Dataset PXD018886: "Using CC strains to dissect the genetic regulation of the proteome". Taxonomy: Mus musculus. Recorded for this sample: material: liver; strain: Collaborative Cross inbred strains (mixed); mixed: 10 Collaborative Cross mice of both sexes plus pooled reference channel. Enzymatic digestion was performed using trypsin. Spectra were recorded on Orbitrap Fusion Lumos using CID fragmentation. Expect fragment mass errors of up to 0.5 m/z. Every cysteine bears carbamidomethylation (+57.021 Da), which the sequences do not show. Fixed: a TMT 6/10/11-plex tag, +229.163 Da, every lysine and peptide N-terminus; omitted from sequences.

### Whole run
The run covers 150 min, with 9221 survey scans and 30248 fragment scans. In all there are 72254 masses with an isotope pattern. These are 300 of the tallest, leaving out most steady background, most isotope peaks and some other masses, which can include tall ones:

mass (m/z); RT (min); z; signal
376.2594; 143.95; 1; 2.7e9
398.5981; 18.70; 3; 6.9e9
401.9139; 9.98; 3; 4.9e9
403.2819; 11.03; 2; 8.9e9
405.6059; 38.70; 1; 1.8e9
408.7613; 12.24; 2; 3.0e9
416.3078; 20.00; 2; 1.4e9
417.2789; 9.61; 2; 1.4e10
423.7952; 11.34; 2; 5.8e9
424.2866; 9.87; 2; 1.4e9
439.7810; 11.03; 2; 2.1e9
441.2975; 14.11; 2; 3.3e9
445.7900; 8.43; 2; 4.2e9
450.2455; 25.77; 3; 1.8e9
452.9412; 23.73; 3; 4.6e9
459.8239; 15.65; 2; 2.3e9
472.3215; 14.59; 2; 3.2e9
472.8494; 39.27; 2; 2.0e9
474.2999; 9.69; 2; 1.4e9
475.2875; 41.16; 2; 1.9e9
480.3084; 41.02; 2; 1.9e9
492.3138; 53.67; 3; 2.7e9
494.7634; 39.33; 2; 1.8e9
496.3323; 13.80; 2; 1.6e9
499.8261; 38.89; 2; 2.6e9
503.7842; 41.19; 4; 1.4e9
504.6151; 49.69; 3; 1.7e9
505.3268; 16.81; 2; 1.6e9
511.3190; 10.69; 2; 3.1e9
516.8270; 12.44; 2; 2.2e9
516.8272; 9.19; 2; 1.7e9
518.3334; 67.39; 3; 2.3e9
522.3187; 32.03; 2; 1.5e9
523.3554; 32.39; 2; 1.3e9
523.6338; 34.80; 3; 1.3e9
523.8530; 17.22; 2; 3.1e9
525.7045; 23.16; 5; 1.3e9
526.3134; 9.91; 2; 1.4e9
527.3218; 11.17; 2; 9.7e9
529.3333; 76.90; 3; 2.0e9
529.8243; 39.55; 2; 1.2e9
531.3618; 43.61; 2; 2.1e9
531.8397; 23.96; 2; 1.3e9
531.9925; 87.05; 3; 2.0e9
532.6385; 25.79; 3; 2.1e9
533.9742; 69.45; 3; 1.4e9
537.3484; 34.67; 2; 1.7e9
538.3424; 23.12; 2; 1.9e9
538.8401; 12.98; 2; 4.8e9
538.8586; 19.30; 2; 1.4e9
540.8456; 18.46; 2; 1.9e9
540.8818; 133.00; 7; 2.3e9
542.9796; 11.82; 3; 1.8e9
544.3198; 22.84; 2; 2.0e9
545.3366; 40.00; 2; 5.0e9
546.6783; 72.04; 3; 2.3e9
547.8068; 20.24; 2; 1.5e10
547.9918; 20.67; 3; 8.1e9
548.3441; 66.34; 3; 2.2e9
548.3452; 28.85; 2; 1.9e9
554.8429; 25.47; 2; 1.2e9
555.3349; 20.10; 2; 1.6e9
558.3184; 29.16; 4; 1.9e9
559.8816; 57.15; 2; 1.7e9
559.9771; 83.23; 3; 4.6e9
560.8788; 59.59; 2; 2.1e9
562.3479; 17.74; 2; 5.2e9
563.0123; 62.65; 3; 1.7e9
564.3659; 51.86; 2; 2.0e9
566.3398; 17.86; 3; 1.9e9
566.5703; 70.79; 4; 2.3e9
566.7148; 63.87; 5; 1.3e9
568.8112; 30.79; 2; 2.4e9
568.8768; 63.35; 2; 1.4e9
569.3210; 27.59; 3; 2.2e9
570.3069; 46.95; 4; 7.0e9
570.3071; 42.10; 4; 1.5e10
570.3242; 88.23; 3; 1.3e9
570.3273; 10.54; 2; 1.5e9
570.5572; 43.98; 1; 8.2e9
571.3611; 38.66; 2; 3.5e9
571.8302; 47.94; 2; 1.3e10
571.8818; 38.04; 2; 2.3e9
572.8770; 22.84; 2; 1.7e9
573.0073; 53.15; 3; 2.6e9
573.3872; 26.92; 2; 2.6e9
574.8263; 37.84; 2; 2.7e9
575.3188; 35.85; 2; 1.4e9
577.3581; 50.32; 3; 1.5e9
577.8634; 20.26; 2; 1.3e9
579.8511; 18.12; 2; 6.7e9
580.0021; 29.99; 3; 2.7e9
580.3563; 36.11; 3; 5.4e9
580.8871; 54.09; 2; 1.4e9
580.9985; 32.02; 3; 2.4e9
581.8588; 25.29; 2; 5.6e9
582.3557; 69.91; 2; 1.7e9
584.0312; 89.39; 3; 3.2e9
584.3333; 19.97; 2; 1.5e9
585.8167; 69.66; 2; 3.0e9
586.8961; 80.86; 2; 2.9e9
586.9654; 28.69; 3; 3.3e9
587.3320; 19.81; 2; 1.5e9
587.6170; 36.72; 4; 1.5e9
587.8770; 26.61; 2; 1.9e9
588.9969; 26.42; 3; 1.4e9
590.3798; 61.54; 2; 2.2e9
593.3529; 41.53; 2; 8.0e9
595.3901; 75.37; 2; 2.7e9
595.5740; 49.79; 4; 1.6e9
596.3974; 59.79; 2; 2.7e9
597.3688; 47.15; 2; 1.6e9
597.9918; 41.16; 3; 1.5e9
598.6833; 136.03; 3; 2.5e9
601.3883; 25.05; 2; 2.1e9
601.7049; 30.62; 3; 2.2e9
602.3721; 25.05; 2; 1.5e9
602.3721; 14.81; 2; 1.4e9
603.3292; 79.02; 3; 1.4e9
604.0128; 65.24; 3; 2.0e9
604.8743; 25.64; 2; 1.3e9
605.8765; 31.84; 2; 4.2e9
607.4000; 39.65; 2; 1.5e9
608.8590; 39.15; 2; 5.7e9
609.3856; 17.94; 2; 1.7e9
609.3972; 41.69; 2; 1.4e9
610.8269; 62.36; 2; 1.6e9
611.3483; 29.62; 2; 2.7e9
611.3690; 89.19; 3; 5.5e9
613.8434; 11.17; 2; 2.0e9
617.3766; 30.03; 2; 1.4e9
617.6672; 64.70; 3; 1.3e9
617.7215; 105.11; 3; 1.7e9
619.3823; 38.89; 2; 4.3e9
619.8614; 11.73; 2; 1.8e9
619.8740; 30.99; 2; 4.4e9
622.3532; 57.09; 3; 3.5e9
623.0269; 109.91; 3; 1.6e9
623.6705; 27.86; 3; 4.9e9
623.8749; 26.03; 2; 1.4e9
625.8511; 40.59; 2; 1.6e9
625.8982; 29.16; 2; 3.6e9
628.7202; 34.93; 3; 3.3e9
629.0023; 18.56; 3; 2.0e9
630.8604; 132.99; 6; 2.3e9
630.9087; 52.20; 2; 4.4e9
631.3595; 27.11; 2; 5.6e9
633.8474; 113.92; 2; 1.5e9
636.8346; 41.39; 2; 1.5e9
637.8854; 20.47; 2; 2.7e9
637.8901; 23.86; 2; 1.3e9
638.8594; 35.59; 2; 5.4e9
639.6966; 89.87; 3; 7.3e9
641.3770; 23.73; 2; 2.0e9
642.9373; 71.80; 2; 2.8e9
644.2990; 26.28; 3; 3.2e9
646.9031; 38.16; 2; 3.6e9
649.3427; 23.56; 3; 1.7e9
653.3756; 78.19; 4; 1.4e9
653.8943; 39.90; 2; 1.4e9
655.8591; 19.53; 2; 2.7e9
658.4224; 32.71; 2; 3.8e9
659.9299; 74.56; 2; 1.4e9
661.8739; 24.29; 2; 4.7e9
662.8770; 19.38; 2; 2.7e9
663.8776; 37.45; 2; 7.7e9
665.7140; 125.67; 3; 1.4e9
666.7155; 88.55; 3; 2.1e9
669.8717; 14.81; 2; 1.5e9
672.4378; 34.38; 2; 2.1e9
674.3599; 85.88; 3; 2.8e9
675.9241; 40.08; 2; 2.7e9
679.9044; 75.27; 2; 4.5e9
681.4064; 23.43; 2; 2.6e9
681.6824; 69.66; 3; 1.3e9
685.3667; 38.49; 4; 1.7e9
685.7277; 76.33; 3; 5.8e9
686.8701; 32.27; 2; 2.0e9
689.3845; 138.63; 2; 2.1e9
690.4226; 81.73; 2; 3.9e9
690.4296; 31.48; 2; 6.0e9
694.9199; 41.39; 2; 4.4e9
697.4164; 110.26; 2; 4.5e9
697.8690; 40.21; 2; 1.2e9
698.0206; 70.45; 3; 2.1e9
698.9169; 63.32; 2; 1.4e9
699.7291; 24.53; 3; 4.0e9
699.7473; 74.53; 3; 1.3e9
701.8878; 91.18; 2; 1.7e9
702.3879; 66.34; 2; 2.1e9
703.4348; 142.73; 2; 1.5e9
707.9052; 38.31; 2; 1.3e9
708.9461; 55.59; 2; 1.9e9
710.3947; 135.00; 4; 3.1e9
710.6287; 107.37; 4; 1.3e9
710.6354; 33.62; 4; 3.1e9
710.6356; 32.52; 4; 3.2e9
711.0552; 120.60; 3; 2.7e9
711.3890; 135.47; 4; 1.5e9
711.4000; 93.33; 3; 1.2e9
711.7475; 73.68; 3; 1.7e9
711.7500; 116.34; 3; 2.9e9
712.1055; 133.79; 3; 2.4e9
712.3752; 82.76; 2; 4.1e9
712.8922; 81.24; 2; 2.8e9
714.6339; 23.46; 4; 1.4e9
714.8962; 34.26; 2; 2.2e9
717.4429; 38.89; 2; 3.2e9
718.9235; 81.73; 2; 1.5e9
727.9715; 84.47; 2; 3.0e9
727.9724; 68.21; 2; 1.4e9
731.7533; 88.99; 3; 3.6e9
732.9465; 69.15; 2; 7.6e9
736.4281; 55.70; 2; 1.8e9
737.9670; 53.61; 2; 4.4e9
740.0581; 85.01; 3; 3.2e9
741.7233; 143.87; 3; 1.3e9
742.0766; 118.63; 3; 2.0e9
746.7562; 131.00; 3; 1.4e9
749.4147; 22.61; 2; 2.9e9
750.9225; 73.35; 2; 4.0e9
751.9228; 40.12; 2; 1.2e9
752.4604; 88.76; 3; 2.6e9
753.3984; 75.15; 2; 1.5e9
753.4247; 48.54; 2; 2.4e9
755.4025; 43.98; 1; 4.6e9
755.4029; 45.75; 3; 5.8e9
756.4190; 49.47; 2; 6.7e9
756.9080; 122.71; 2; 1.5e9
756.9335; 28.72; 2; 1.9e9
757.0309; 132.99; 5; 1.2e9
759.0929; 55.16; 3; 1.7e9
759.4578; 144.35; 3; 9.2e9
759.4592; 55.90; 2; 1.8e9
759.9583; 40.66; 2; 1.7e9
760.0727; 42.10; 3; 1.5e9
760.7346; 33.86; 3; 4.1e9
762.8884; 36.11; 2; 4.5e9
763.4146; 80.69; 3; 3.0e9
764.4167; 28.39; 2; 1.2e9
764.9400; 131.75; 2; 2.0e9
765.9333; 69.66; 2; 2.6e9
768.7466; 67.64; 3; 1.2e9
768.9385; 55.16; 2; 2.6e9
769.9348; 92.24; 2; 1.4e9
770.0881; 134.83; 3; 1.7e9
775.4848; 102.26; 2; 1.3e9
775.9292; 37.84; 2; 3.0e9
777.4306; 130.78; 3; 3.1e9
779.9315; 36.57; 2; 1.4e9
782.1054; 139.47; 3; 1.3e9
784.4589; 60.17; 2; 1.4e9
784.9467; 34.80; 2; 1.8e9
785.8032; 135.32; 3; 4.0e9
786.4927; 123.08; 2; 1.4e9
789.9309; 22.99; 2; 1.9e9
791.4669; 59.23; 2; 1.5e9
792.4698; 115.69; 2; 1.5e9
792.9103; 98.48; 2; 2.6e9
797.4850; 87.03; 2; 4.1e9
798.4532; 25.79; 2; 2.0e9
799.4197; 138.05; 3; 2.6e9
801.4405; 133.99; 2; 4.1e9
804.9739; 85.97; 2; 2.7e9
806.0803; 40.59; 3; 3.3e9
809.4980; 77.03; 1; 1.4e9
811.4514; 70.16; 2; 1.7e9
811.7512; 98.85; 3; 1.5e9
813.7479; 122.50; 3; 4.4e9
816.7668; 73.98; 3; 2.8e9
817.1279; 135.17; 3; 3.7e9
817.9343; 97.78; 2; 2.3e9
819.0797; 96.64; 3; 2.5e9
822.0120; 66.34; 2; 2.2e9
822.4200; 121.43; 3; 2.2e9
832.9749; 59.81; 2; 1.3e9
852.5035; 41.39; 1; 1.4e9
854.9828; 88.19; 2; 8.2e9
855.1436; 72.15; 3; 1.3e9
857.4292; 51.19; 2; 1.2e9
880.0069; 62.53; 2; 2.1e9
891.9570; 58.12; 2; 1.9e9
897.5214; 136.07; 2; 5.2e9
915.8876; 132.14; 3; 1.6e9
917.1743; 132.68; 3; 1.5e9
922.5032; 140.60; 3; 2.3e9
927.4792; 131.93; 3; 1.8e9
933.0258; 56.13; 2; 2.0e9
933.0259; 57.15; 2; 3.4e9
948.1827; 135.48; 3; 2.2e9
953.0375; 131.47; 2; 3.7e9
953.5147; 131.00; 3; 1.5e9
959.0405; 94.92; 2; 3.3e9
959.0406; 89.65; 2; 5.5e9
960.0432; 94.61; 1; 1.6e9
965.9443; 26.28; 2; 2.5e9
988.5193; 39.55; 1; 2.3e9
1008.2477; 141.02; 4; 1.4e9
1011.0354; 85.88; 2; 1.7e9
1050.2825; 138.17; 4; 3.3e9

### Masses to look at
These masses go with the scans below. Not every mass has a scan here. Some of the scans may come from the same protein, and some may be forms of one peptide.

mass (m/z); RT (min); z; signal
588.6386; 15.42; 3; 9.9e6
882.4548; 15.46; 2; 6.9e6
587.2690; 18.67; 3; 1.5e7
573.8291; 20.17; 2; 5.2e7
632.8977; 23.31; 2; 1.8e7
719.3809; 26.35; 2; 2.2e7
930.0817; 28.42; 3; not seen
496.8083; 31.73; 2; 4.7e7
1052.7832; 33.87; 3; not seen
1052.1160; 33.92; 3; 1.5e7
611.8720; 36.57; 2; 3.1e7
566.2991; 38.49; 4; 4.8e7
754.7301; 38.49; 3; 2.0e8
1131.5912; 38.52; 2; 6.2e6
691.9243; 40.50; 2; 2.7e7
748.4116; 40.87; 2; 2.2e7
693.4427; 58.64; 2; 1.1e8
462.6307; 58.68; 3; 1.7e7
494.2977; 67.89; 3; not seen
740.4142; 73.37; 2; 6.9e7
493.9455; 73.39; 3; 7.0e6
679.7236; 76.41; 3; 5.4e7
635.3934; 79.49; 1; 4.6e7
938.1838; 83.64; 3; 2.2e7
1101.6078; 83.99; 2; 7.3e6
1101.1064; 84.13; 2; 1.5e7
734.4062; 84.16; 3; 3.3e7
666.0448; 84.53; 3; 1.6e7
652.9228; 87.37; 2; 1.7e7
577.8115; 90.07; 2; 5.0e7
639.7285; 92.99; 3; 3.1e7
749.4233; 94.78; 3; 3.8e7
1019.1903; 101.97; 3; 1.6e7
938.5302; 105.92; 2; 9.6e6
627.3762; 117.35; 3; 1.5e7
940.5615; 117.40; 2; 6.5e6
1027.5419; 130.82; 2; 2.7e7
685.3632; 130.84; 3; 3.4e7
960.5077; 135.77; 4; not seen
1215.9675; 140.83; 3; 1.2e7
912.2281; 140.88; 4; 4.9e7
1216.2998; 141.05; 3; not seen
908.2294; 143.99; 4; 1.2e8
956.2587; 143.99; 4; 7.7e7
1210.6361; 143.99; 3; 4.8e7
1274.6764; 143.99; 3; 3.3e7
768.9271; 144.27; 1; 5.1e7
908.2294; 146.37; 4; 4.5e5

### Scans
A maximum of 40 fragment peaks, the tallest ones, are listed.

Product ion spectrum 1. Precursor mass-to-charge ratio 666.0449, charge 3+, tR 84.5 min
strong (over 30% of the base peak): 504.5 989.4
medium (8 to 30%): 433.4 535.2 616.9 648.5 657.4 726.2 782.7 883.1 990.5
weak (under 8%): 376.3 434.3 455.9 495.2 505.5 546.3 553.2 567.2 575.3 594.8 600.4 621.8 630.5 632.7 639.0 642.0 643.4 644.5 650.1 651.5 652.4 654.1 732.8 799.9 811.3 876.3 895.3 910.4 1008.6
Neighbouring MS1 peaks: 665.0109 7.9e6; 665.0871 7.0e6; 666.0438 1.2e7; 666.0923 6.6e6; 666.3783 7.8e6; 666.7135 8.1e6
Peak labels:
y1: 376.3
y2: 433.4
y2 iso1: 434.3
y7++: 455.9
y8++: 504.5
b7-H2O++ or b7-NH3++: 535.2
y3: 546.3
b11++: 726.2
b12++: 782.7
b5: 876.3
y7: 910.4
b6: 989.4
b6 iso1: 990.5
Peptide candidates:
1. ICEDEIPPPVALGK 0.99
From: Coiled-coil and C2 domain-containing protein 1B (Cc2d1b, Q8BRN9)

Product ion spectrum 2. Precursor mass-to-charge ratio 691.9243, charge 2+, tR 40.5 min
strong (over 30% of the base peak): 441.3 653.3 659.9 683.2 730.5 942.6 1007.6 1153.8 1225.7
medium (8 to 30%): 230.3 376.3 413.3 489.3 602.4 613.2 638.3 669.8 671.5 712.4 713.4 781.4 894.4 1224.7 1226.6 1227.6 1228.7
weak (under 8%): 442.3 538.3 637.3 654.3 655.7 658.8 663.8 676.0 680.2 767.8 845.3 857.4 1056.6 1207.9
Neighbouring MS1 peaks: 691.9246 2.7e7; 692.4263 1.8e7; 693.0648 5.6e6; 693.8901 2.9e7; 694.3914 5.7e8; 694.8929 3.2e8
Peak labels:
y1: 376.3
a2: 413.3
b2: 441.3
b2 iso1: 442.3
y2: 489.3
b3: 538.3
y3: 602.4
b4: 653.3
b4 iso1: 654.3
precursor-H2O++: 683.2
y4-H2O: 712.4
y4-NH3: 713.4
y4: 730.5
b5: 781.4
b6: 894.4
y6: 942.6
b7: 1007.6
y7: 1056.6
Peptide candidates:
1. PNPDQLLK 0.99
From: 3-hydroxyanthranilate 3,4-dioxygenase (Haao, Q78JT3)

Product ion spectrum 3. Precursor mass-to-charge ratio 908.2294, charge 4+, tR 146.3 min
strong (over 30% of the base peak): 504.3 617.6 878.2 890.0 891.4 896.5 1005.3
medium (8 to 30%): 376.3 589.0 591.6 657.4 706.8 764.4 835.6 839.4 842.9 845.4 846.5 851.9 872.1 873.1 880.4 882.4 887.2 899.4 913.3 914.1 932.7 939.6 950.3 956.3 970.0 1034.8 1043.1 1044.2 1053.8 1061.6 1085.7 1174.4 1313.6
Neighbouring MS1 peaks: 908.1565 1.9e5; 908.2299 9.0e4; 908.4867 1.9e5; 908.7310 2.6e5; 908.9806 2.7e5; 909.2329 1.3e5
Peak labels:
y1: 376.3
y2: 504.3
y3: 617.6
y4: 764.4
y5: 835.6
y13++: 846.5
b14++: 878.2
b6: 896.5
b16++: 970.0
b10: 1313.6
Peptide candidates:
1. TAYFLASQAMVDNLALQDGQEGIEAFIQK 0.90
From: Enoyl-CoA hydratase domain-containing protein 3, mitochondrial (Echdc3, Q9D7J9)

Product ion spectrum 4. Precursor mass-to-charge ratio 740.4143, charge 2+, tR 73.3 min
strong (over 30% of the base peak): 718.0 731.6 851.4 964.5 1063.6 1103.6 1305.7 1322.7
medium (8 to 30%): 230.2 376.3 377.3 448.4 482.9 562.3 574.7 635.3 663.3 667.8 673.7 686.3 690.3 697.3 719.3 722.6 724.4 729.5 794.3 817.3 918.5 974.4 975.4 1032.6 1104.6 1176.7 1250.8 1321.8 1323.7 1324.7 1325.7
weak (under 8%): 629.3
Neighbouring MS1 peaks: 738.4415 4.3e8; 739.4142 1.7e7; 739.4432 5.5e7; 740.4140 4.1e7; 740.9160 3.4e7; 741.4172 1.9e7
Peak labels:
b1: 377.3
b2: 448.4
b3: 562.3
y5: 629.3
b4: 663.3
precursor-H2O++: 731.6
b5: 794.3
b6: 851.4
y8: 918.5
b7: 964.5
y9: 1032.6
b8: 1063.6
y10: 1103.6
y10 iso1: 1104.6
b9: 1176.7
b10: 1305.7
Peptide candidates:
1. FANTMGLVIER 0.99
From: 3-hydroxyanthranilate 3,4-dioxygenase (Haao, Q78JT3)

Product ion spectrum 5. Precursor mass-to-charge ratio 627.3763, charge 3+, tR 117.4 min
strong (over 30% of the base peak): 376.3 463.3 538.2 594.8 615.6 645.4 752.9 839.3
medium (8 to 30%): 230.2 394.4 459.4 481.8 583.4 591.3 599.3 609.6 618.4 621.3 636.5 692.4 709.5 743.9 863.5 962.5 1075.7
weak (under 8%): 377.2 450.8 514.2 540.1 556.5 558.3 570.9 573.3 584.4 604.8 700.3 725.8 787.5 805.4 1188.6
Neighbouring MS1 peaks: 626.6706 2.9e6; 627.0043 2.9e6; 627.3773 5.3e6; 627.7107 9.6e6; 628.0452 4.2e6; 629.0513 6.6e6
Peak labels:
y1: 376.3
y1 iso1: 377.2
y6-H2O++: 450.8
y2: 463.3
b6++: 481.8
b7++: 538.2
y3-H2O: 573.3
y3: 591.3
b8++: 594.8
b9-H2O++: 636.5
b9++: 645.4
y4: 692.4
b10++: 709.5
b11-H2O++: 743.9
b11++: 752.9
y5-H2O: 787.5
y5: 805.4
b5: 863.5
b6: 962.5
b7: 1075.7
Peptide candidates:
1. ILDYEVILTQSK 0.99
From: Interleukin-6 receptor subunit beta (Il6st, Q00560)

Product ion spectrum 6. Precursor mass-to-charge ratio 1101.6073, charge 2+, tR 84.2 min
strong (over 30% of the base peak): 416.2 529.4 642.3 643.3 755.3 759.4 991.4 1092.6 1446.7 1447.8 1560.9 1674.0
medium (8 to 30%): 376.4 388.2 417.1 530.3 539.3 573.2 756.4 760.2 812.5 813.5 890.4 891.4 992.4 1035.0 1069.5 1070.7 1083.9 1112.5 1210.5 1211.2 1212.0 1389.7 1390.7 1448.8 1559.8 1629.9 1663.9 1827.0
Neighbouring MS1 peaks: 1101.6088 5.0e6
Peak labels:
y1: 376.4
a2: 388.2
b2: 416.2
b3: 529.4
b3 iso1: 530.3
y2: 539.3
b4: 642.3
b5: 755.3
b5 iso1: 756.4
y4: 759.4
y4 iso1: 760.2
b6: 812.5
y5: 890.4
y6: 991.4
y6 iso1: 992.4
y10: 1389.7
y11: 1446.7
y12: 1559.8
Peptide candidates:
1. GEILIGGQNVTMGYYK at M+1 0.70
2. GEILIGGQN(+0.98)VTMGYYK 0.20
3. GEILIGGQ(+0.98)NVTMGYYK 0.05
The extra dalton could be deamidation or an isotope peak.
From: Fatty acid CoA ligase Acsl3 (Acsl3, Q9CZW4)

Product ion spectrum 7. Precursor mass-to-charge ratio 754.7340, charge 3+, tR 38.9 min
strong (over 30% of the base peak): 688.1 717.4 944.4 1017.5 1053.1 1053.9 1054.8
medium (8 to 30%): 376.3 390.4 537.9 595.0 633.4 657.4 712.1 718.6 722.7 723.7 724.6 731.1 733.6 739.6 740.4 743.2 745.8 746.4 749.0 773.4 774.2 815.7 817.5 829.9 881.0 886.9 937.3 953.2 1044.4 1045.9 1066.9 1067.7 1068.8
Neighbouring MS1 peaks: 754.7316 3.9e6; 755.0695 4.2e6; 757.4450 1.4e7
Peak labels:
y1: 376.3
b6++ or y5++: 537.9
y6++ or b7++: 595.0
y4: 717.4
b8++: 773.4
y9++: 829.9
y10++: 881.0
b10++: 886.9
y11++: 937.3
b11++: 944.4
Peptide candidates:
1. CLTYCFNKPEDK 0.99
From: Ubiquitin-ribosomal protein eS31 fusion protein (Rps27a, P62983)

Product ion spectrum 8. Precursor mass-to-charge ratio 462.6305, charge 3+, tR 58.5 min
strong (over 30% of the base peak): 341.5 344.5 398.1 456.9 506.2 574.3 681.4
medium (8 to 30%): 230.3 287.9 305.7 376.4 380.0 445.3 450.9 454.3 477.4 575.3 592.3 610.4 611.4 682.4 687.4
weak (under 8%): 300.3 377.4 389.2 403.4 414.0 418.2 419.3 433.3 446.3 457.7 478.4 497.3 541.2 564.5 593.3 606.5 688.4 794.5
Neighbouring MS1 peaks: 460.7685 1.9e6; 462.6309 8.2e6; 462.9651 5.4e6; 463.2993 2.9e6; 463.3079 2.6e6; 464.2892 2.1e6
Peak labels:
b4++: 305.7
b5++: 341.5
y1: 376.4
y1 iso1: 377.4
y5-H2O++: 380.0
b6++: 398.1
y6++: 445.3
precursor-H2O+++: 456.9
y2: 477.4
y2 iso1: 478.4
b3: 497.3
b8++: 506.2
y3-H2O: 574.3
y3: 592.3
y3 iso1: 593.3
b4: 610.4
b4 iso1: 611.4
b5: 681.4
b5 iso1: 682.4
y4-H2O: 687.4
b6: 794.5
Peptide candidates:
1. PVAIALDTK 0.99
From: Pyruvate kinase (Pklr, G3X925)

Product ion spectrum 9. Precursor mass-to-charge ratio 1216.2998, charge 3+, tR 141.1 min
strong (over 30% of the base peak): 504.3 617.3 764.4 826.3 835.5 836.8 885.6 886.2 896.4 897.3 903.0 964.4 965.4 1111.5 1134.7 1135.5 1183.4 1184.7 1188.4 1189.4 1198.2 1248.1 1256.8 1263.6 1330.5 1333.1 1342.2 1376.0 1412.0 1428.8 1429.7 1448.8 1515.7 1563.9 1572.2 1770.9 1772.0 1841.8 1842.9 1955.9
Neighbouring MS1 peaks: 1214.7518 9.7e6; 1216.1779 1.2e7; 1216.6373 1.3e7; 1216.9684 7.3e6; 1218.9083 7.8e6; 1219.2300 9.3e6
Peak labels:
y2: 504.3
y3: 617.3
y4: 764.4
y5: 835.5
b14++: 886.2
b6: 896.4
b6 iso1: 897.3
y14++: 903.0
y6: 964.4
b8: 1111.5
y8: 1134.7
y8 iso1: 1135.5
b21-H2O++: 1248.1
y9: 1263.6
y22++ or b23-H2O++: 1333.1
b23++: 1342.2
y23++: 1376.0
y24++: 1412.0
b11: 1428.8
b11 iso1: 1429.7
y11: 1448.8
b26++: 1515.7
y12: 1563.9
b27++: 1572.2
b14: 1772.0
b15: 1842.9
b16: 1955.9
Peptide candidates:
1. TAYFLASQAM(+15.99)VDN(+0.98)LALQDGQEGIEAFIQK 0.35
2. TAYFLASQ(+0.98)AM(+15.99)VDNLALQDGQEGIEAFIQK 0.30
3. something else 0.35
The doubt is over which residue is modified.
From: Enoyl-CoA hydratase domain-containing protein 3, mitochondrial (Echdc3, Q9D7J9), if the peptide is right

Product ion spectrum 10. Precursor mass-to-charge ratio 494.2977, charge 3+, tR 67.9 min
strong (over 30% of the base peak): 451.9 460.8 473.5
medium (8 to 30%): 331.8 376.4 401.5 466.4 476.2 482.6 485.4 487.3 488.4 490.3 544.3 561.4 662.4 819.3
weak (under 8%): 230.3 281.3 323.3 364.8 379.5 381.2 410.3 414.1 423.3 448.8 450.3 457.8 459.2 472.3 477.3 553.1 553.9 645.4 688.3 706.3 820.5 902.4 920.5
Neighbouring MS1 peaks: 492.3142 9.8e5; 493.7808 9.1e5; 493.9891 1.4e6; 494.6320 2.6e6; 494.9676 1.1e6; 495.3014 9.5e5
Peak labels:
b4++: 331.8
y1: 376.4
y5++: 410.3
b2-H2O: 472.3
y7-H2O++ or y2-H2O: 487.3
b2: 490.3
b4: 662.4
y4-H2O: 688.3
y4: 706.3
y5: 819.3
Peptide candidates:
1. FLTALSNEK 0.90
2. FLATLSNEK 0.05
Two adjacent residues could be the other way round.
From: Histone-lysine N-methyltransferase SETD2 (Setd2, E9Q5F9)

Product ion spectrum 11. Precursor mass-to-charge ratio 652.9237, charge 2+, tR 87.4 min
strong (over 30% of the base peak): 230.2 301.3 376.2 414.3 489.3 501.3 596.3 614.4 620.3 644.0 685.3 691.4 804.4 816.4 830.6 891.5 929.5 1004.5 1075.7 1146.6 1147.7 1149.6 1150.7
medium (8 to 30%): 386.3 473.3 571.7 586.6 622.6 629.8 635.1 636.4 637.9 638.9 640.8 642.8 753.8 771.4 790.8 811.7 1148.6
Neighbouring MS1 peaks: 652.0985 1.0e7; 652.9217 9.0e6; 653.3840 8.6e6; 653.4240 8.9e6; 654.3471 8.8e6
Peak labels:
b1: 301.3
y1: 376.2
a2: 386.3
b2: 414.3
a3: 473.3
y2: 489.3
b3: 501.3
b4-H2O: 596.3
b4: 614.4
y3: 620.3
precursor-H2O++: 644.0
b5: 685.3
y4: 691.4
y5: 804.4
b6: 816.4
y6: 891.5
b7: 929.5
y7: 1004.5
Peptide candidates:
1. ALSLAMLK 0.99
From: Enoyl-CoA hydratase domain-containing protein 3, mitochondrial (Echdc3, Q9D7J9)

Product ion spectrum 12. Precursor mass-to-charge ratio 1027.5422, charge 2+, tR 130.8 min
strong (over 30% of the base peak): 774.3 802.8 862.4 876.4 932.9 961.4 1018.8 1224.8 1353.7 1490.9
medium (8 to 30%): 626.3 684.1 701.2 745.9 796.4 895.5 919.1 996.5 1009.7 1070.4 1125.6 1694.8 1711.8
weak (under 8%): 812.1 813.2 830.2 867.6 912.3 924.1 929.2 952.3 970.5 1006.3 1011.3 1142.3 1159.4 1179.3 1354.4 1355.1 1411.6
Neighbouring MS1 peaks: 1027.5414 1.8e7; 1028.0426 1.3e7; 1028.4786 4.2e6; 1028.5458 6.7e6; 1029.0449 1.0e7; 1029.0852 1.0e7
Peak labels:
b4: 626.3
y7: 701.2
b12++: 745.9
b13++: 774.3
b6: 796.4
b14++: 802.8
a7: 867.6
b15++: 876.4
b7: 895.5
y9-NH3: 912.3
b16++: 932.9
b17++: 961.4
b8: 996.5
precursor-H2O++: 1018.8
b9: 1125.6
y11: 1159.4
b10: 1224.8
b11: 1353.7
y14-NH3: 1411.6
b12: 1490.9
y17-NH3: 1694.8
y17: 1711.8
Peptide candidates:
1. IGPEGLVTEVEHGGFLGN 0.99
From: Pyruvate kinase (Pklr, G3X925)

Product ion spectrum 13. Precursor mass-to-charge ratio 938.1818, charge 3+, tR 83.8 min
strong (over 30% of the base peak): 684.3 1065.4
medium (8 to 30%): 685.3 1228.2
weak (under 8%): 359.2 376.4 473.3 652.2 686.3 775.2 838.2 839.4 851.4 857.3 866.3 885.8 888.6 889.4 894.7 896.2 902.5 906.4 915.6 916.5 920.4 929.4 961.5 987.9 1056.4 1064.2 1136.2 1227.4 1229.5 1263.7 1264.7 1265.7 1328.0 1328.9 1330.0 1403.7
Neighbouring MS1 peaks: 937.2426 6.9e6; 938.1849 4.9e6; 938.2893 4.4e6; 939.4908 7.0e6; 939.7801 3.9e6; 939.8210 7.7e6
Peak labels:
y3: 652.2
b4: 684.3
b4 iso1: 685.3
y10: 1263.7
Peptide candidates:
1. EPLDPSQRPLGEPSAGLGEYLK at M+1 0.80
2. something else 0.20
From: Chromobox protein homolog 8 (Cbx8, Q9QXV1), if the peptide is right

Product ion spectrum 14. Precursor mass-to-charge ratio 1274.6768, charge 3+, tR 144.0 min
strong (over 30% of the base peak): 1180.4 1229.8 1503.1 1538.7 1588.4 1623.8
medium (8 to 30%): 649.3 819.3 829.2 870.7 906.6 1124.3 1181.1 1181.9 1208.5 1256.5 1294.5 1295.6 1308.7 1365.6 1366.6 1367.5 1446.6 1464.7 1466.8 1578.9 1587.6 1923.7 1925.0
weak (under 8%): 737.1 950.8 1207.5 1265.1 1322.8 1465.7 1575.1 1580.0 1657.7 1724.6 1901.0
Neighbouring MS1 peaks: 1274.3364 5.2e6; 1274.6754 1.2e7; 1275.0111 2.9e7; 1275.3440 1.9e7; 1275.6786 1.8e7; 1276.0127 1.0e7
Peak labels:
y4: 649.3
b12++: 737.1
y6: 819.3
b14++: 829.2
b17++: 950.8
y9: 1207.5
b23++: 1265.1
y10: 1294.5
b24++: 1308.7
y11: 1365.6
y11 iso1: 1366.6
y12-H2O: 1446.6
y12: 1464.7
y12 iso1: 1465.7
b29++: 1587.6
Peptide candidates:
1. NHPVPILAMVNGLATAAGCQLVASCDIAVASDK 0.90
From: Enoyl-CoA hydratase domain-containing protein 3, mitochondrial (Echdc3, Q9D7J9)

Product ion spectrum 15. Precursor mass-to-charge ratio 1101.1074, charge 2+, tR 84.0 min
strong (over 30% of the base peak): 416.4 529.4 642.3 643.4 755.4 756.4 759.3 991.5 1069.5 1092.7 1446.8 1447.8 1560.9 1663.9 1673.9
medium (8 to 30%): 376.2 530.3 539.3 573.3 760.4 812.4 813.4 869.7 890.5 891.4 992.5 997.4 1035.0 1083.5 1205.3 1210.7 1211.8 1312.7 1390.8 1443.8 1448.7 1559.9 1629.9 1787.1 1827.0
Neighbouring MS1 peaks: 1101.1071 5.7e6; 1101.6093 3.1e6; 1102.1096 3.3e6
Peak labels:
y1: 376.2
b2: 416.4
b3: 529.4
b3 iso1: 530.3
y2: 539.3
b4: 642.3
b5: 755.4
y4: 759.3
y4 iso1: 760.4
b6: 812.4
b7: 869.7
y5: 890.5
y6: 991.5
b8: 997.4
b10: 1210.7
y11: 1446.8
y12: 1559.9
Peptide candidates:
1. GEILIGGQNVTMGYYK 0.99
From: Fatty acid CoA ligase Acsl3 (Acsl3, Q9CZW4)

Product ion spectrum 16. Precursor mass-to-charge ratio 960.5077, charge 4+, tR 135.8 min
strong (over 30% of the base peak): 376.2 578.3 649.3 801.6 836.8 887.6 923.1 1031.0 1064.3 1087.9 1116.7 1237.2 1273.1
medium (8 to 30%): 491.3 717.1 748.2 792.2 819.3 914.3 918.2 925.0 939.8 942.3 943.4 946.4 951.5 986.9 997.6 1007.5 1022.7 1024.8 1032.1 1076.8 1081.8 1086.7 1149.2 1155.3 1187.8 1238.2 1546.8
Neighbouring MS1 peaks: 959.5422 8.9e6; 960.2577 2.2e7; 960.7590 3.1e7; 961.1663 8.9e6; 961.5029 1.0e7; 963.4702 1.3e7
Peak labels:
y1: 376.2
y2: 491.3
y3 or b3: 578.3
y4: 649.3
y5: 748.2
b13++: 801.6
y6: 819.3
b14++: 836.8
b15++ or b6: 887.6
b16++: 923.1
b18++: 986.9
y17++: 997.6
b21++: 1187.8
b22++: 1237.2
b23++: 1273.1
Peptide candidates:
1. NHPVPILAM(+15.99)VNGLATAAGCQLVASCDIAVASDK at M+1 0.85
2. something else 0.15
From: Enoyl-CoA hydratase domain-containing protein 3, mitochondrial (Echdc3, Q9D7J9)

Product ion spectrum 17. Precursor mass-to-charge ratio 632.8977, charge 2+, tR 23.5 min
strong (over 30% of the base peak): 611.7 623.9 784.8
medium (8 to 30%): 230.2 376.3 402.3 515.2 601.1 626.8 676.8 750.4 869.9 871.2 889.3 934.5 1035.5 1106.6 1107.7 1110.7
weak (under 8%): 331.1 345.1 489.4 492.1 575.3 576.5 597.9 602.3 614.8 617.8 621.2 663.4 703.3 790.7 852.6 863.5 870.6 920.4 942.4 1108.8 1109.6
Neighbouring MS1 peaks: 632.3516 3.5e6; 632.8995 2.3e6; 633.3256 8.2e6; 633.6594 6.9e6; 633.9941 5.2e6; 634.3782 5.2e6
Peak labels:
b1: 331.1
y1: 376.3
b2: 402.3
y2: 489.4
b3: 515.2
y3: 576.5
b4: 602.3
precursor-H2O++: 623.9
y4: 663.4
y5: 750.4
y6: 863.5
b7: 889.3
y7: 934.5
Peptide candidates:
1. TALSSSLK 0.99
From: Lipoyl amidotransferase LIPT1, mitochondrial (Lipt1, Q8VCM4)

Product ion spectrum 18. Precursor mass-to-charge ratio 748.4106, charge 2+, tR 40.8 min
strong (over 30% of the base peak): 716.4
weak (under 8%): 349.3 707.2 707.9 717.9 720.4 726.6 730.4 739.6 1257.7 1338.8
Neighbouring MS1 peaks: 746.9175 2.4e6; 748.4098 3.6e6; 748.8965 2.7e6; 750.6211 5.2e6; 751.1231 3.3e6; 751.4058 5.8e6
Peak labels:
a1: 349.3
precursor-H2O++: 739.6
Peptide candidates:
1. FANTM(+15.99)GLVIER 0.60
2. something else 0.40
From: 3-hydroxyanthranilate 3,4-dioxygenase (Haao, Q78JT3), if the peptide is right

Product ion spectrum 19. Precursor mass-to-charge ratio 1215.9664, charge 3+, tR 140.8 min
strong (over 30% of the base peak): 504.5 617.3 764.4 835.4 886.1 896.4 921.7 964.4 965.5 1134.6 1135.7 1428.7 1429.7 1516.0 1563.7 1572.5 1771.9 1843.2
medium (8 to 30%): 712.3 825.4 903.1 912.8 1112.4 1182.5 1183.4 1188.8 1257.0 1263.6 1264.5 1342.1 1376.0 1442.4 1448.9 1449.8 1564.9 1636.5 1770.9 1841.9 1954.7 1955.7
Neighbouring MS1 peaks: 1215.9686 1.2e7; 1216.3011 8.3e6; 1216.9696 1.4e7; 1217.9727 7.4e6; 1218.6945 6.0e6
Relative to scan 3, the neutral mass is about 15.99 Da heavier. Recurring here: scan 3's b6, y3, y4 and y5. Shifted by that mass, divided by the ion's charge: scan 3's b14++ to 886.1.
Peak labels:
y3: 617.3
b4: 712.3
y4: 764.4
b5: 825.4
y5: 835.4
b14++: 886.1
b6: 896.4
y14++: 903.1
b15++: 921.7
y6: 964.4
y6 iso1: 965.5
y8: 1134.6
y8 iso1: 1135.7
b9: 1182.5
b21++: 1257.0
y9: 1263.6
b23++: 1342.1
y23++: 1376.0
b11: 1428.7
b11 iso1: 1429.7
y11: 1448.9
y11 iso1: 1449.8
y12: 1563.7
y12 iso1: 1564.9
b14: 1770.9
b14 iso1: 1771.9
b15: 1841.9
Peptide candidates:
1. TAYFLASQAM(+15.99)VDNLALQDGQEGIEAFIQK 0.99
From: Enoyl-CoA hydratase domain-containing protein 3, mitochondrial (Echdc3, Q9D7J9)

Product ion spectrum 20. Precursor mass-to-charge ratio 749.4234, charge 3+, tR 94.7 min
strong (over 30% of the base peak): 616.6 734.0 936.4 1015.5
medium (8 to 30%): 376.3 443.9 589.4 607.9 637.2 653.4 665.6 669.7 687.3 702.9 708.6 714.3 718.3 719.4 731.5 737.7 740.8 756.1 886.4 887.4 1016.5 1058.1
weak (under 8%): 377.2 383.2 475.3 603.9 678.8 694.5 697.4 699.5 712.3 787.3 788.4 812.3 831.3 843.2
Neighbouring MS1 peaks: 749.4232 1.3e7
Peak labels:
y1: 376.3
y1 iso1: 377.2
b6++: 443.9
y2: 475.3
y3: 589.4
y9++: 616.6
b11-H2O++: 699.5
b11++: 708.6
y4: 718.3
y4 iso1: 719.4
b12-H2O++: 756.1
b5: 787.3
y5: 831.3
b6 or b14++: 886.4
b15++: 936.4
b7: 1015.5
b7 iso1: 1016.5
Peptide candidates:
1. TITLEVEPSDTIENVK 0.99
From: Ubiquitin-ribosomal protein eS31 fusion protein (Rps27a, P62983) (or a close relative)

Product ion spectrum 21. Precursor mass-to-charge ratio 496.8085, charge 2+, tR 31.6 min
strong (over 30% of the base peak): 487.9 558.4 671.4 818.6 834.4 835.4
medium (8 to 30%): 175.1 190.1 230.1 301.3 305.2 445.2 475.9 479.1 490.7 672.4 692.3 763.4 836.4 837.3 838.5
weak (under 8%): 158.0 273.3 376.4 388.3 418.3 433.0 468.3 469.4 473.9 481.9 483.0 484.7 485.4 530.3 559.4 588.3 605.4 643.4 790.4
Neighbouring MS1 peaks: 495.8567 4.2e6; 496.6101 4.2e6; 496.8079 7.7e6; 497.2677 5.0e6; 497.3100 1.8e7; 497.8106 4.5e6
Peak labels:
y1-NH3: 158.0
y1: 175.1
a1: 273.3
b1: 301.3
y2-NH3: 305.2
b2: 388.3
y3-NH3: 418.3
b3: 445.2
precursor-H2O++: 487.9
b4: 558.4
b4 iso1: 559.4
y5-NH3: 588.3
y5: 605.4
a5: 643.4
b5: 671.4
b5 iso1: 672.4
y6: 692.3
b6: 818.6
Peptide candidates:
1. ASGLLFR 0.99
From: ATP-binding cassette sub-family C member 6 (Abcc6, Q9R1S7)

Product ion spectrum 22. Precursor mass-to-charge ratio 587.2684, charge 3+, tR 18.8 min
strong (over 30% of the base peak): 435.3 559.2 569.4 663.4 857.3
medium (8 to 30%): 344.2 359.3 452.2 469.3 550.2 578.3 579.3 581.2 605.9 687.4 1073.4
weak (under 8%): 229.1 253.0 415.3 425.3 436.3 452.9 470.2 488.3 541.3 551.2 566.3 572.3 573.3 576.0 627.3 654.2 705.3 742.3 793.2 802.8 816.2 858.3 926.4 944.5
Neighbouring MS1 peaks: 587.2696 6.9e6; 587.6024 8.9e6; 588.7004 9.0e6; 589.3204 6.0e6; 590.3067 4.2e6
Peak labels:
y5++: 344.2
y3: 435.3
y3 iso1: 436.3
y7++: 452.2
y4: 550.2
y4 iso1: 551.2
b7++: 605.9
b8++: 663.4
y5: 687.4
b3: 742.3
b4: 857.3
b4 iso1: 858.3
b5-H2O: 926.4
b5: 944.5
b6: 1073.4
Peptide candidates:
1. YWYDSEHDPYR 0.99
From: Protein transport protein Sec16A (Sec16a, E9QAT4)

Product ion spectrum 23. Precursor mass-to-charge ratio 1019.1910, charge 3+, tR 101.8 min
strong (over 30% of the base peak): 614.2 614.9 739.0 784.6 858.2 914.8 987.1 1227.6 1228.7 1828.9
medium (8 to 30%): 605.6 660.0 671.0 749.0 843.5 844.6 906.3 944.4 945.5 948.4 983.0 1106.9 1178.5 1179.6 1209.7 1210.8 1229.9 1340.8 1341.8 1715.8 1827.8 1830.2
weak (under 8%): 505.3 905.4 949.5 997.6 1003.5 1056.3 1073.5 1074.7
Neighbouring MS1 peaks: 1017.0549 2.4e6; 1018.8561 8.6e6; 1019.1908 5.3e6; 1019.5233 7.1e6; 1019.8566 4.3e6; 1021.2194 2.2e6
Peak labels:
y2: 505.3
y9++: 614.2
y10++: 671.0
b11++: 749.0
b12++: 784.6
y5: 843.5
y5 iso1: 844.6
b13++: 858.2
b14-H2O++: 905.4
b14++: 914.8
y6: 944.4
y6 iso1: 945.5
b6: 948.4
b6 iso1: 949.5
b16-H2O++ or b16-NH3++: 983.0
y16++: 1003.5
b17++: 1056.3
y7: 1073.5
b18++: 1106.9
b8: 1178.5
b8 iso1: 1179.6
y9-H2O: 1209.7
y9: 1227.6
y10: 1340.8
b14: 1827.8
Peptide candidates:
1. QLENAYTESACAFLPGETPQIEK at M+1 0.85
2. something else 0.15
From: A-kinase anchor protein 13 (Akap13, E9Q394)

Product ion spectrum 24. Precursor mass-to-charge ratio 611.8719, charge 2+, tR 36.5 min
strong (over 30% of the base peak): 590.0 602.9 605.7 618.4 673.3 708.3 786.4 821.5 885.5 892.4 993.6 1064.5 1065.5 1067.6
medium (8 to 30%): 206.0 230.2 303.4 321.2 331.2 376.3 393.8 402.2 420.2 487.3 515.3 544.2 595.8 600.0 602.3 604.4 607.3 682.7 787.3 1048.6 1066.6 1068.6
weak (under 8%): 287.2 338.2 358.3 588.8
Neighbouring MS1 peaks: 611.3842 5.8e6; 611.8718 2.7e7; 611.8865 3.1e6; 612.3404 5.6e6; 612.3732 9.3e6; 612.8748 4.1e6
Peak labels:
b1: 331.2
y2: 338.2
b2: 402.2
y3-NH3: 420.2
a3: 487.3
b3: 515.3
precursor-H2O++: 602.9
y5: 607.3
b5: 673.3
y6: 708.3
b6: 786.4
b6 iso1: 787.3
y7: 821.5
b7: 885.5
y8: 892.4
b8: 1048.6
Peptide candidates:
1. TAITGLVYR 0.99
From: ATP-binding cassette sub-family C member 6 (Abcc6, Q9R1S7)

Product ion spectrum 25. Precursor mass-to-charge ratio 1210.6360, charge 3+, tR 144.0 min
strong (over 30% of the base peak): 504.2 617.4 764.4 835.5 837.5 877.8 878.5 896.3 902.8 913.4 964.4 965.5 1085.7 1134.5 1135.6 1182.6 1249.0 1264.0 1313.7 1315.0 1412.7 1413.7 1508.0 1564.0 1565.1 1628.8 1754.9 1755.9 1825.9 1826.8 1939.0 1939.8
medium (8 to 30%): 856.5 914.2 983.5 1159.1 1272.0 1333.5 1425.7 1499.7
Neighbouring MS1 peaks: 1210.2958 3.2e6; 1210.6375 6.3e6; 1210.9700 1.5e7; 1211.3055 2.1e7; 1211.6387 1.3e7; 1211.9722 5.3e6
Same neutral mass as scan 3, at another charge, but 2 min earlier. Recurring here: that scan's b6, b10, b14++, y2, y3, y4 and y5.
Peak labels:
y2: 504.2
y3: 617.4
y4: 764.4
y5: 835.5
b14++: 877.8
b6: 896.3
y14++: 902.8
b15++: 913.4
y6: 964.4
y6 iso1: 965.5
b7: 983.5
y8: 1134.5
y8 iso1: 1135.6
y19++: 1159.1
b9: 1182.6
b21++: 1249.0
b10: 1313.7
b23++: 1333.5
b11: 1412.7
b11 iso1: 1413.7
b25-NH3++: 1425.7
a12: 1499.7
b27++: 1564.0
b14: 1754.9
b14 iso1: 1755.9
b15: 1825.9
b15 iso1: 1826.8
b16: 1939.0
b16 iso1: 1939.8
Peptide candidates:
1. TAYFLASQAMVDNLALQDGQEGIEAFIQK 0.99
From: Enoyl-CoA hydratase domain-containing protein 3, mitochondrial (Echdc3, Q9D7J9)

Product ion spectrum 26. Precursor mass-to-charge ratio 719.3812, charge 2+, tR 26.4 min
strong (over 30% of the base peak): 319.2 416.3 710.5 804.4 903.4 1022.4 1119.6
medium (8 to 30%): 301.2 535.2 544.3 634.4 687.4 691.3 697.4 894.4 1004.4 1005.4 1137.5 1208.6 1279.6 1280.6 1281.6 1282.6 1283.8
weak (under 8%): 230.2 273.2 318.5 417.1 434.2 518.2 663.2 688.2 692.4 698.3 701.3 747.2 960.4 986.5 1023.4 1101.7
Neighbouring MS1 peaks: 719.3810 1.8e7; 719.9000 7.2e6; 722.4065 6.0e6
Peak labels:
a1: 273.2
b1: 301.2
y3: 319.2
b2: 416.3
y4: 434.2
y5-NH3: 518.2
y5: 535.2
b3: 544.3
y6: 634.4
a4: 663.2
b4: 691.3
b4 iso1: 692.4
precursor-H2O++: 710.5
y7: 747.2
b5: 804.4
y8: 894.4
b6: 903.4
b7-H2O: 986.5
b7: 1004.4
y9: 1022.4
y9 iso1: 1023.4
b8-H2O: 1101.7
b8: 1119.6
y10: 1137.5
Peptide candidates:
1. ADQFLVTDSGR 0.99
From: Nucleolar protein 11 (Nol11, Q8BJW5)

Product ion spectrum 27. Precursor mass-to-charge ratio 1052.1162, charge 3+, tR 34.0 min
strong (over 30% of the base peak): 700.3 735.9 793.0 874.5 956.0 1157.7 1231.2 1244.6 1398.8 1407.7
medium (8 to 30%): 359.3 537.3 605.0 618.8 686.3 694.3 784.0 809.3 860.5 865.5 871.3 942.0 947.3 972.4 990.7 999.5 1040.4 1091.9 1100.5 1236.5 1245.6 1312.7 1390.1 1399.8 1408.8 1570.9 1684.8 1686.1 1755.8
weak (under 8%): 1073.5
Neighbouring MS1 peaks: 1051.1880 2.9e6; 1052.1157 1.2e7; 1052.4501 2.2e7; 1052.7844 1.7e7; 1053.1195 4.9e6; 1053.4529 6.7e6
Peak labels:
y3: 359.3
b8++: 537.3
b9++: 618.8
y6: 694.3
b10++: 700.3
b11++: 735.9
b12-H2O++: 784.0
b12++: 793.0
b13-H2O++: 865.5
b13++: 874.5
b14++: 956.0
y8: 972.4
b15-H2O++: 990.7
b15++: 999.5
b8: 1073.5
b17++: 1091.9
y9: 1100.5
y10: 1157.7
b19++: 1231.2
b9: 1236.5
y11: 1244.6
y11 iso1: 1245.6
b20++: 1312.7
b22++: 1398.8
y12: 1407.7
y12 iso1: 1408.8
y14: 1684.8
y15: 1755.8
Peptide candidates:
1. SGWSSHSDYYANYYSGQYDYGDPSR 0.99
From: Protein transport protein Sec16A (Sec16a, E9QAT4)

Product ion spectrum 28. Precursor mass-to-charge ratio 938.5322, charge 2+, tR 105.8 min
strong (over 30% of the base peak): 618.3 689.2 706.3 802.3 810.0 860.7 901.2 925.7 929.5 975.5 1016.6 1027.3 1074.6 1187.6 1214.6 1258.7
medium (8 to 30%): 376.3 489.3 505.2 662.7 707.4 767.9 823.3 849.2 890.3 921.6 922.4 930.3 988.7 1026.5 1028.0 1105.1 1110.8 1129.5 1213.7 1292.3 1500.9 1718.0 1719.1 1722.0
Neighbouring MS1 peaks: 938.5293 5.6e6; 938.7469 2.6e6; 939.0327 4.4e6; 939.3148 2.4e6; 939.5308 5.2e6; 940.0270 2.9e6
Peak labels:
y1: 376.3
b2: 489.3
y2: 505.2
b3 or y3: 618.3
b4: 689.2
b5: 802.3
y5: 860.7
precursor-H2O++: 929.5
y6: 975.5
b7: 1016.6
y7: 1074.6
b8: 1129.5
y8: 1187.6
y9: 1258.7
b11: 1500.9
Peptide candidates:
1. MQEALVDLELEK 0.99
From: Mitotic spindle assembly checkpoint protein MAD1 (Mad1l1, Q9WTX8)

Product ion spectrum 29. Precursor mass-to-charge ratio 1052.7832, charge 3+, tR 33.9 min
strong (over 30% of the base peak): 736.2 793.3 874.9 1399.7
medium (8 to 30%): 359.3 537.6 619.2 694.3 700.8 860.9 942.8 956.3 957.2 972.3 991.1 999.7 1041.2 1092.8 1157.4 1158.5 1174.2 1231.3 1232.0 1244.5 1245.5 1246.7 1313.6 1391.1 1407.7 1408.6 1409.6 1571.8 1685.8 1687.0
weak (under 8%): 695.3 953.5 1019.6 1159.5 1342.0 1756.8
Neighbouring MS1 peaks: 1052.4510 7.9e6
Peak labels:
y3: 359.3
b8++: 537.6
b9++: 619.2
y6: 694.3
b10++: 700.8
b11++: 736.2
b12++: 793.3
b13++: 874.9
b14++: 956.3
b15-H2O++: 991.1
b16-H2O++: 1019.6
b17++: 1092.8
y10: 1157.4
b18++: 1174.2
y11: 1244.5
b21++: 1342.0
b10: 1399.7
y12: 1407.7
y14: 1685.8
y15: 1756.8
Peptide candidates:
1. SGWSSHSDYYAN(+0.98)YYSGQYDYGDPSR at M+1 0.85
2. SGWSSHSDYYANYYSGQYDYGDPSR at M+2 0.05
The extra dalton could be deamidation or an isotope peak.
From: Protein transport protein Sec16A (Sec16a, E9QAT4)

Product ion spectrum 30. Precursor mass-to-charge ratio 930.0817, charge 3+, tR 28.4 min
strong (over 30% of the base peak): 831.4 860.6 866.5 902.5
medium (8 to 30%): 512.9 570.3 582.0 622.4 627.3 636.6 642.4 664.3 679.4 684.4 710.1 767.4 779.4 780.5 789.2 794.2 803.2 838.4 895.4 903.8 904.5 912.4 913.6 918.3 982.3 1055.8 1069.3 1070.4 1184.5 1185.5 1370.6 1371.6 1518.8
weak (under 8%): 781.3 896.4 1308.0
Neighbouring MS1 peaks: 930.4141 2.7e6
Peak labels:
b9++: 512.9
y5: 622.4
b11++: 636.6
b5: 642.4
y6: 679.4
b12++: 710.1
b6: 779.4
b13++: 803.2
a7: 838.4
b14++: 860.6
b7: 866.5
y8: 895.4
y8 iso1: 896.4
b15++: 903.8
y9: 982.3
b18++: 1055.8
y10: 1069.3
y10 iso1: 1070.4
y11: 1184.5
y11 iso1: 1185.5
b23++: 1308.0
y12: 1370.6
Peptide candidates:
1. NGAGLHSASSCFWDSSTDGSCTVR 0.99
From: Dynein light chain Tctex-type 1 (Dynlt1, P51807)

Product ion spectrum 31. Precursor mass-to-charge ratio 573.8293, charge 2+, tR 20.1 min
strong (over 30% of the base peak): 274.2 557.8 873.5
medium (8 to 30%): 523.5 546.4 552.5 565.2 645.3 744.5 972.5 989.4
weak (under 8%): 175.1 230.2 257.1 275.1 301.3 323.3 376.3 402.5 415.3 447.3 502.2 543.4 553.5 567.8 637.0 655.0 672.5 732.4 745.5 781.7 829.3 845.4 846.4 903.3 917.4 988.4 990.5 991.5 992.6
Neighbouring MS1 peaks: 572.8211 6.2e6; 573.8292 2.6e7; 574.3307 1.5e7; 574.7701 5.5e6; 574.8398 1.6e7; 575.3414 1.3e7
Peak labels:
y1: 175.1
y2-NH3: 257.1
y2: 274.2
b2: 415.3
b3: 546.4
b4: 645.3
y6: 732.4
b5: 744.5
b5 iso1: 745.5
y7-NH3: 829.3
a6: 845.4
y7: 846.4
b6: 873.5
b7: 972.5
Peptide candidates:
1. ANMVVEVR 0.99
From: Protein transport protein Sec16A (Sec16a, E9QAT4)

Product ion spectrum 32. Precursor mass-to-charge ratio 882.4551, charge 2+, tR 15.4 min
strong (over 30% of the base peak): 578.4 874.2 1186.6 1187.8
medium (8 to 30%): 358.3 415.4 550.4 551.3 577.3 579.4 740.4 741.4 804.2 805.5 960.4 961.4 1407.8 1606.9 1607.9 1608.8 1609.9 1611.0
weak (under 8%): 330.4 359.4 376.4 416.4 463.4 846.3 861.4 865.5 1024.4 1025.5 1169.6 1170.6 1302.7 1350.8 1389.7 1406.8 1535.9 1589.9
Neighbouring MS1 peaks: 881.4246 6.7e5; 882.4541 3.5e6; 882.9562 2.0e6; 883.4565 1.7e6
Peak labels:
a1: 330.4
b1: 358.3
y1: 376.4
b2: 415.4
b2 iso1: 416.4
y2: 463.4
a3: 550.4
y3: 577.3
b3: 578.4
b3 iso1: 579.4
y4: 740.4
b5: 804.2
b6: 861.4
y6: 960.4
b7: 1024.4
y8: 1186.6
b8: 1187.8
y10-NH3: 1389.7
y10: 1406.8
Peptide candidates:
1. QGYPEGYYNSK 0.99
From: Protein transport protein Sec16A (Sec16a, E9QAT4)

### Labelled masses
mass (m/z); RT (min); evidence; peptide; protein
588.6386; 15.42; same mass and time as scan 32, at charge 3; QGYPEGYYNSK; Sec16a
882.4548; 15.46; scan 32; QGYPEGYYNSK; Sec16a
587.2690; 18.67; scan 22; YWYDSEHDPYR; Sec16a
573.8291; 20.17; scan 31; ANMVVEVR; Sec16a
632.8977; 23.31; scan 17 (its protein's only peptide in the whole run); TALSSSLK; Lipt1 (rests on one peptide)
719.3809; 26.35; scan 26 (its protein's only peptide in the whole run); ADQFLVTDSGR; Nol11 (rests on one peptide)
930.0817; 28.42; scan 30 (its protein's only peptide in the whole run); NGAGLHSASSCFWDSSTDGSCTVR; Dynlt1 (rests on one peptide)
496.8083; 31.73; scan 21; ASGLLFR; Abcc6
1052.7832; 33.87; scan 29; SGWSSHSDYYAN(+0.98)YYSGQYDYGDPSR at M+1; Sec16a
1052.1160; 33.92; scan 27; SGWSSHSDYYANYYSGQYDYGDPSR; Sec16a
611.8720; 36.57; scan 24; TAITGLVYR; Abcc6
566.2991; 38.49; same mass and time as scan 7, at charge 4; CLTYCFNKPEDK; Rps27a
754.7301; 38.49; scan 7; CLTYCFNKPEDK; Rps27a
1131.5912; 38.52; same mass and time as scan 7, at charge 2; CLTYCFNKPEDK; Rps27a
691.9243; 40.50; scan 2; PNPDQLLK; Haao
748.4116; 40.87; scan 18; FANTM(+15.99)GLVIER (uncertain); Haao, if the peptide is right
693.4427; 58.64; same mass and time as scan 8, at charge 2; PVAIALDTK; Pklr
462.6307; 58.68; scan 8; PVAIALDTK; Pklr
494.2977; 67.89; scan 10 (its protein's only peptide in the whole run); FLTALSNEK; Setd2 (rests on one peptide)
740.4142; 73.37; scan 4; FANTMGLVIER; Haao
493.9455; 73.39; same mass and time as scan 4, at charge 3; FANTMGLVIER; Haao
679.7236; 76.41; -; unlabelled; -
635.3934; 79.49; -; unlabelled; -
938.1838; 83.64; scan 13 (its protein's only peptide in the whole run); EPLDPSQRPLGEPSAGLGEYLK at M+1 (uncertain); Cbx8, if the peptide is right (rests on one peptide)
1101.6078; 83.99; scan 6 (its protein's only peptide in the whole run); GEILIGGQNVTMGYYK at M+1 (uncertain); Acsl3 (rests on one peptide)
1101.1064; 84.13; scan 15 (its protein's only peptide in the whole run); GEILIGGQNVTMGYYK; Acsl3 (rests on one peptide)
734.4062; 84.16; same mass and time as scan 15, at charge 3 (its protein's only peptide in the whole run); GEILIGGQNVTMGYYK; Acsl3 (rests on one peptide)
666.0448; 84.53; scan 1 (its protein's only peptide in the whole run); ICEDEIPPPVALGK; Cc2d1b (rests on one peptide)
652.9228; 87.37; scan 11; ALSLAMLK; Echdc3
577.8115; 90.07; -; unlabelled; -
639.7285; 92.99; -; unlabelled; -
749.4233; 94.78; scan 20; TITLEVEPSDTIENVK; Rps27a (or a close relative)
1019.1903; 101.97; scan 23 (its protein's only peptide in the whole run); QLENAYTESACAFLPGETPQIEK at M+1; Akap13 (rests on one peptide)
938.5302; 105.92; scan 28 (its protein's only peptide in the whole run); MQEALVDLELEK; Mad1l1 (rests on one peptide)
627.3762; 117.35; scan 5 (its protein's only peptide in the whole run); ILDYEVILTQSK; Il6st (rests on one peptide)
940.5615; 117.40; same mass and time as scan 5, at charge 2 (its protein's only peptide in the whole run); ILDYEVILTQSK; Il6st (rests on one peptide)
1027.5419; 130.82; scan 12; IGPEGLVTEVEHGGFLGN; Pklr
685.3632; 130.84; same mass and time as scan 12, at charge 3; IGPEGLVTEVEHGGFLGN; Pklr
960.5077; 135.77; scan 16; NHPVPILAM(+15.99)VNGLATAAGCQLVASCDIAVASDK at M+1; Echdc3
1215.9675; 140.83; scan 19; TAYFLASQAM(+15.99)VDNLALQDGQEGIEAFIQK; Echdc3
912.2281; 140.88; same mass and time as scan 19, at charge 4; TAYFLASQAM(+15.99)VDNLALQDGQEGIEAFIQK; Echdc3
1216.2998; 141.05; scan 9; TAYFLASQAM(+15.99)VDN(+0.98)LALQDGQEGIEAFIQK (only a guess); Echdc3, if the peptide is right
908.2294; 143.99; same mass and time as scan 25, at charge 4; TAYFLASQAMVDNLALQDGQEGIEAFIQK; Echdc3
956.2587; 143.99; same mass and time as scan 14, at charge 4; NHPVPILAMVNGLATAAGCQLVASCDIAVASDK; Echdc3
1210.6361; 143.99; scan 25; TAYFLASQAMVDNLALQDGQEGIEAFIQK; Echdc3
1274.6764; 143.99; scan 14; NHPVPILAMVNGLATAAGCQLVASCDIAVASDK; Echdc3
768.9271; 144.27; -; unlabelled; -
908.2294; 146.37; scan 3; TAYFLASQAMVDNLALQDGQEGIEAFIQK; Echdc3

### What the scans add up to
- Scans 2 and 4: 2 peptides of 3-hydroxyanthranilate 3,4-dioxygenase (Haao, Q78JT3). These scans cover residues 96-106 and 159-166 of its 286 residues. Scan 18 may belong here too.
- Scans 3, 11, 14, 16, 19 and 25: 3 peptides of Enoyl-CoA hydratase domain-containing protein 3, mitochondrial (Echdc3, Q9D7J9). These scans cover residues 69-76, 137-169 and 265-293 of its 300 residues. Scan 9 may belong here too.
- Scans 7 and 20: 2 peptides of Ubiquitin-ribosomal protein eS31 fusion protein (Rps27a, P62983). These scans cover residues 12-27 and 145-156 of its 156 residues. 1 of the peptides could also come from a close relative.
- Scans 8 and 12: 2 peptides of Pyruvate kinase (Pklr, G3X925). These scans cover residues 150-158 and 231-248 of its 574 residues.
- Scans 21 and 24: 2 peptides of ATP-binding cassette sub-family C member 6 (Abcc6, Q9R1S7). These scans cover residues 381-389 and 1011-1017 of its 1498 residues.
- Scans 22, 27, 29, 31 and 32: 4 peptides of Protein transport protein Sec16A (Sec16a, E9QAT4). These scans cover residues 651-658, 1252-1287 and 1306-1316 of its 2357 residues.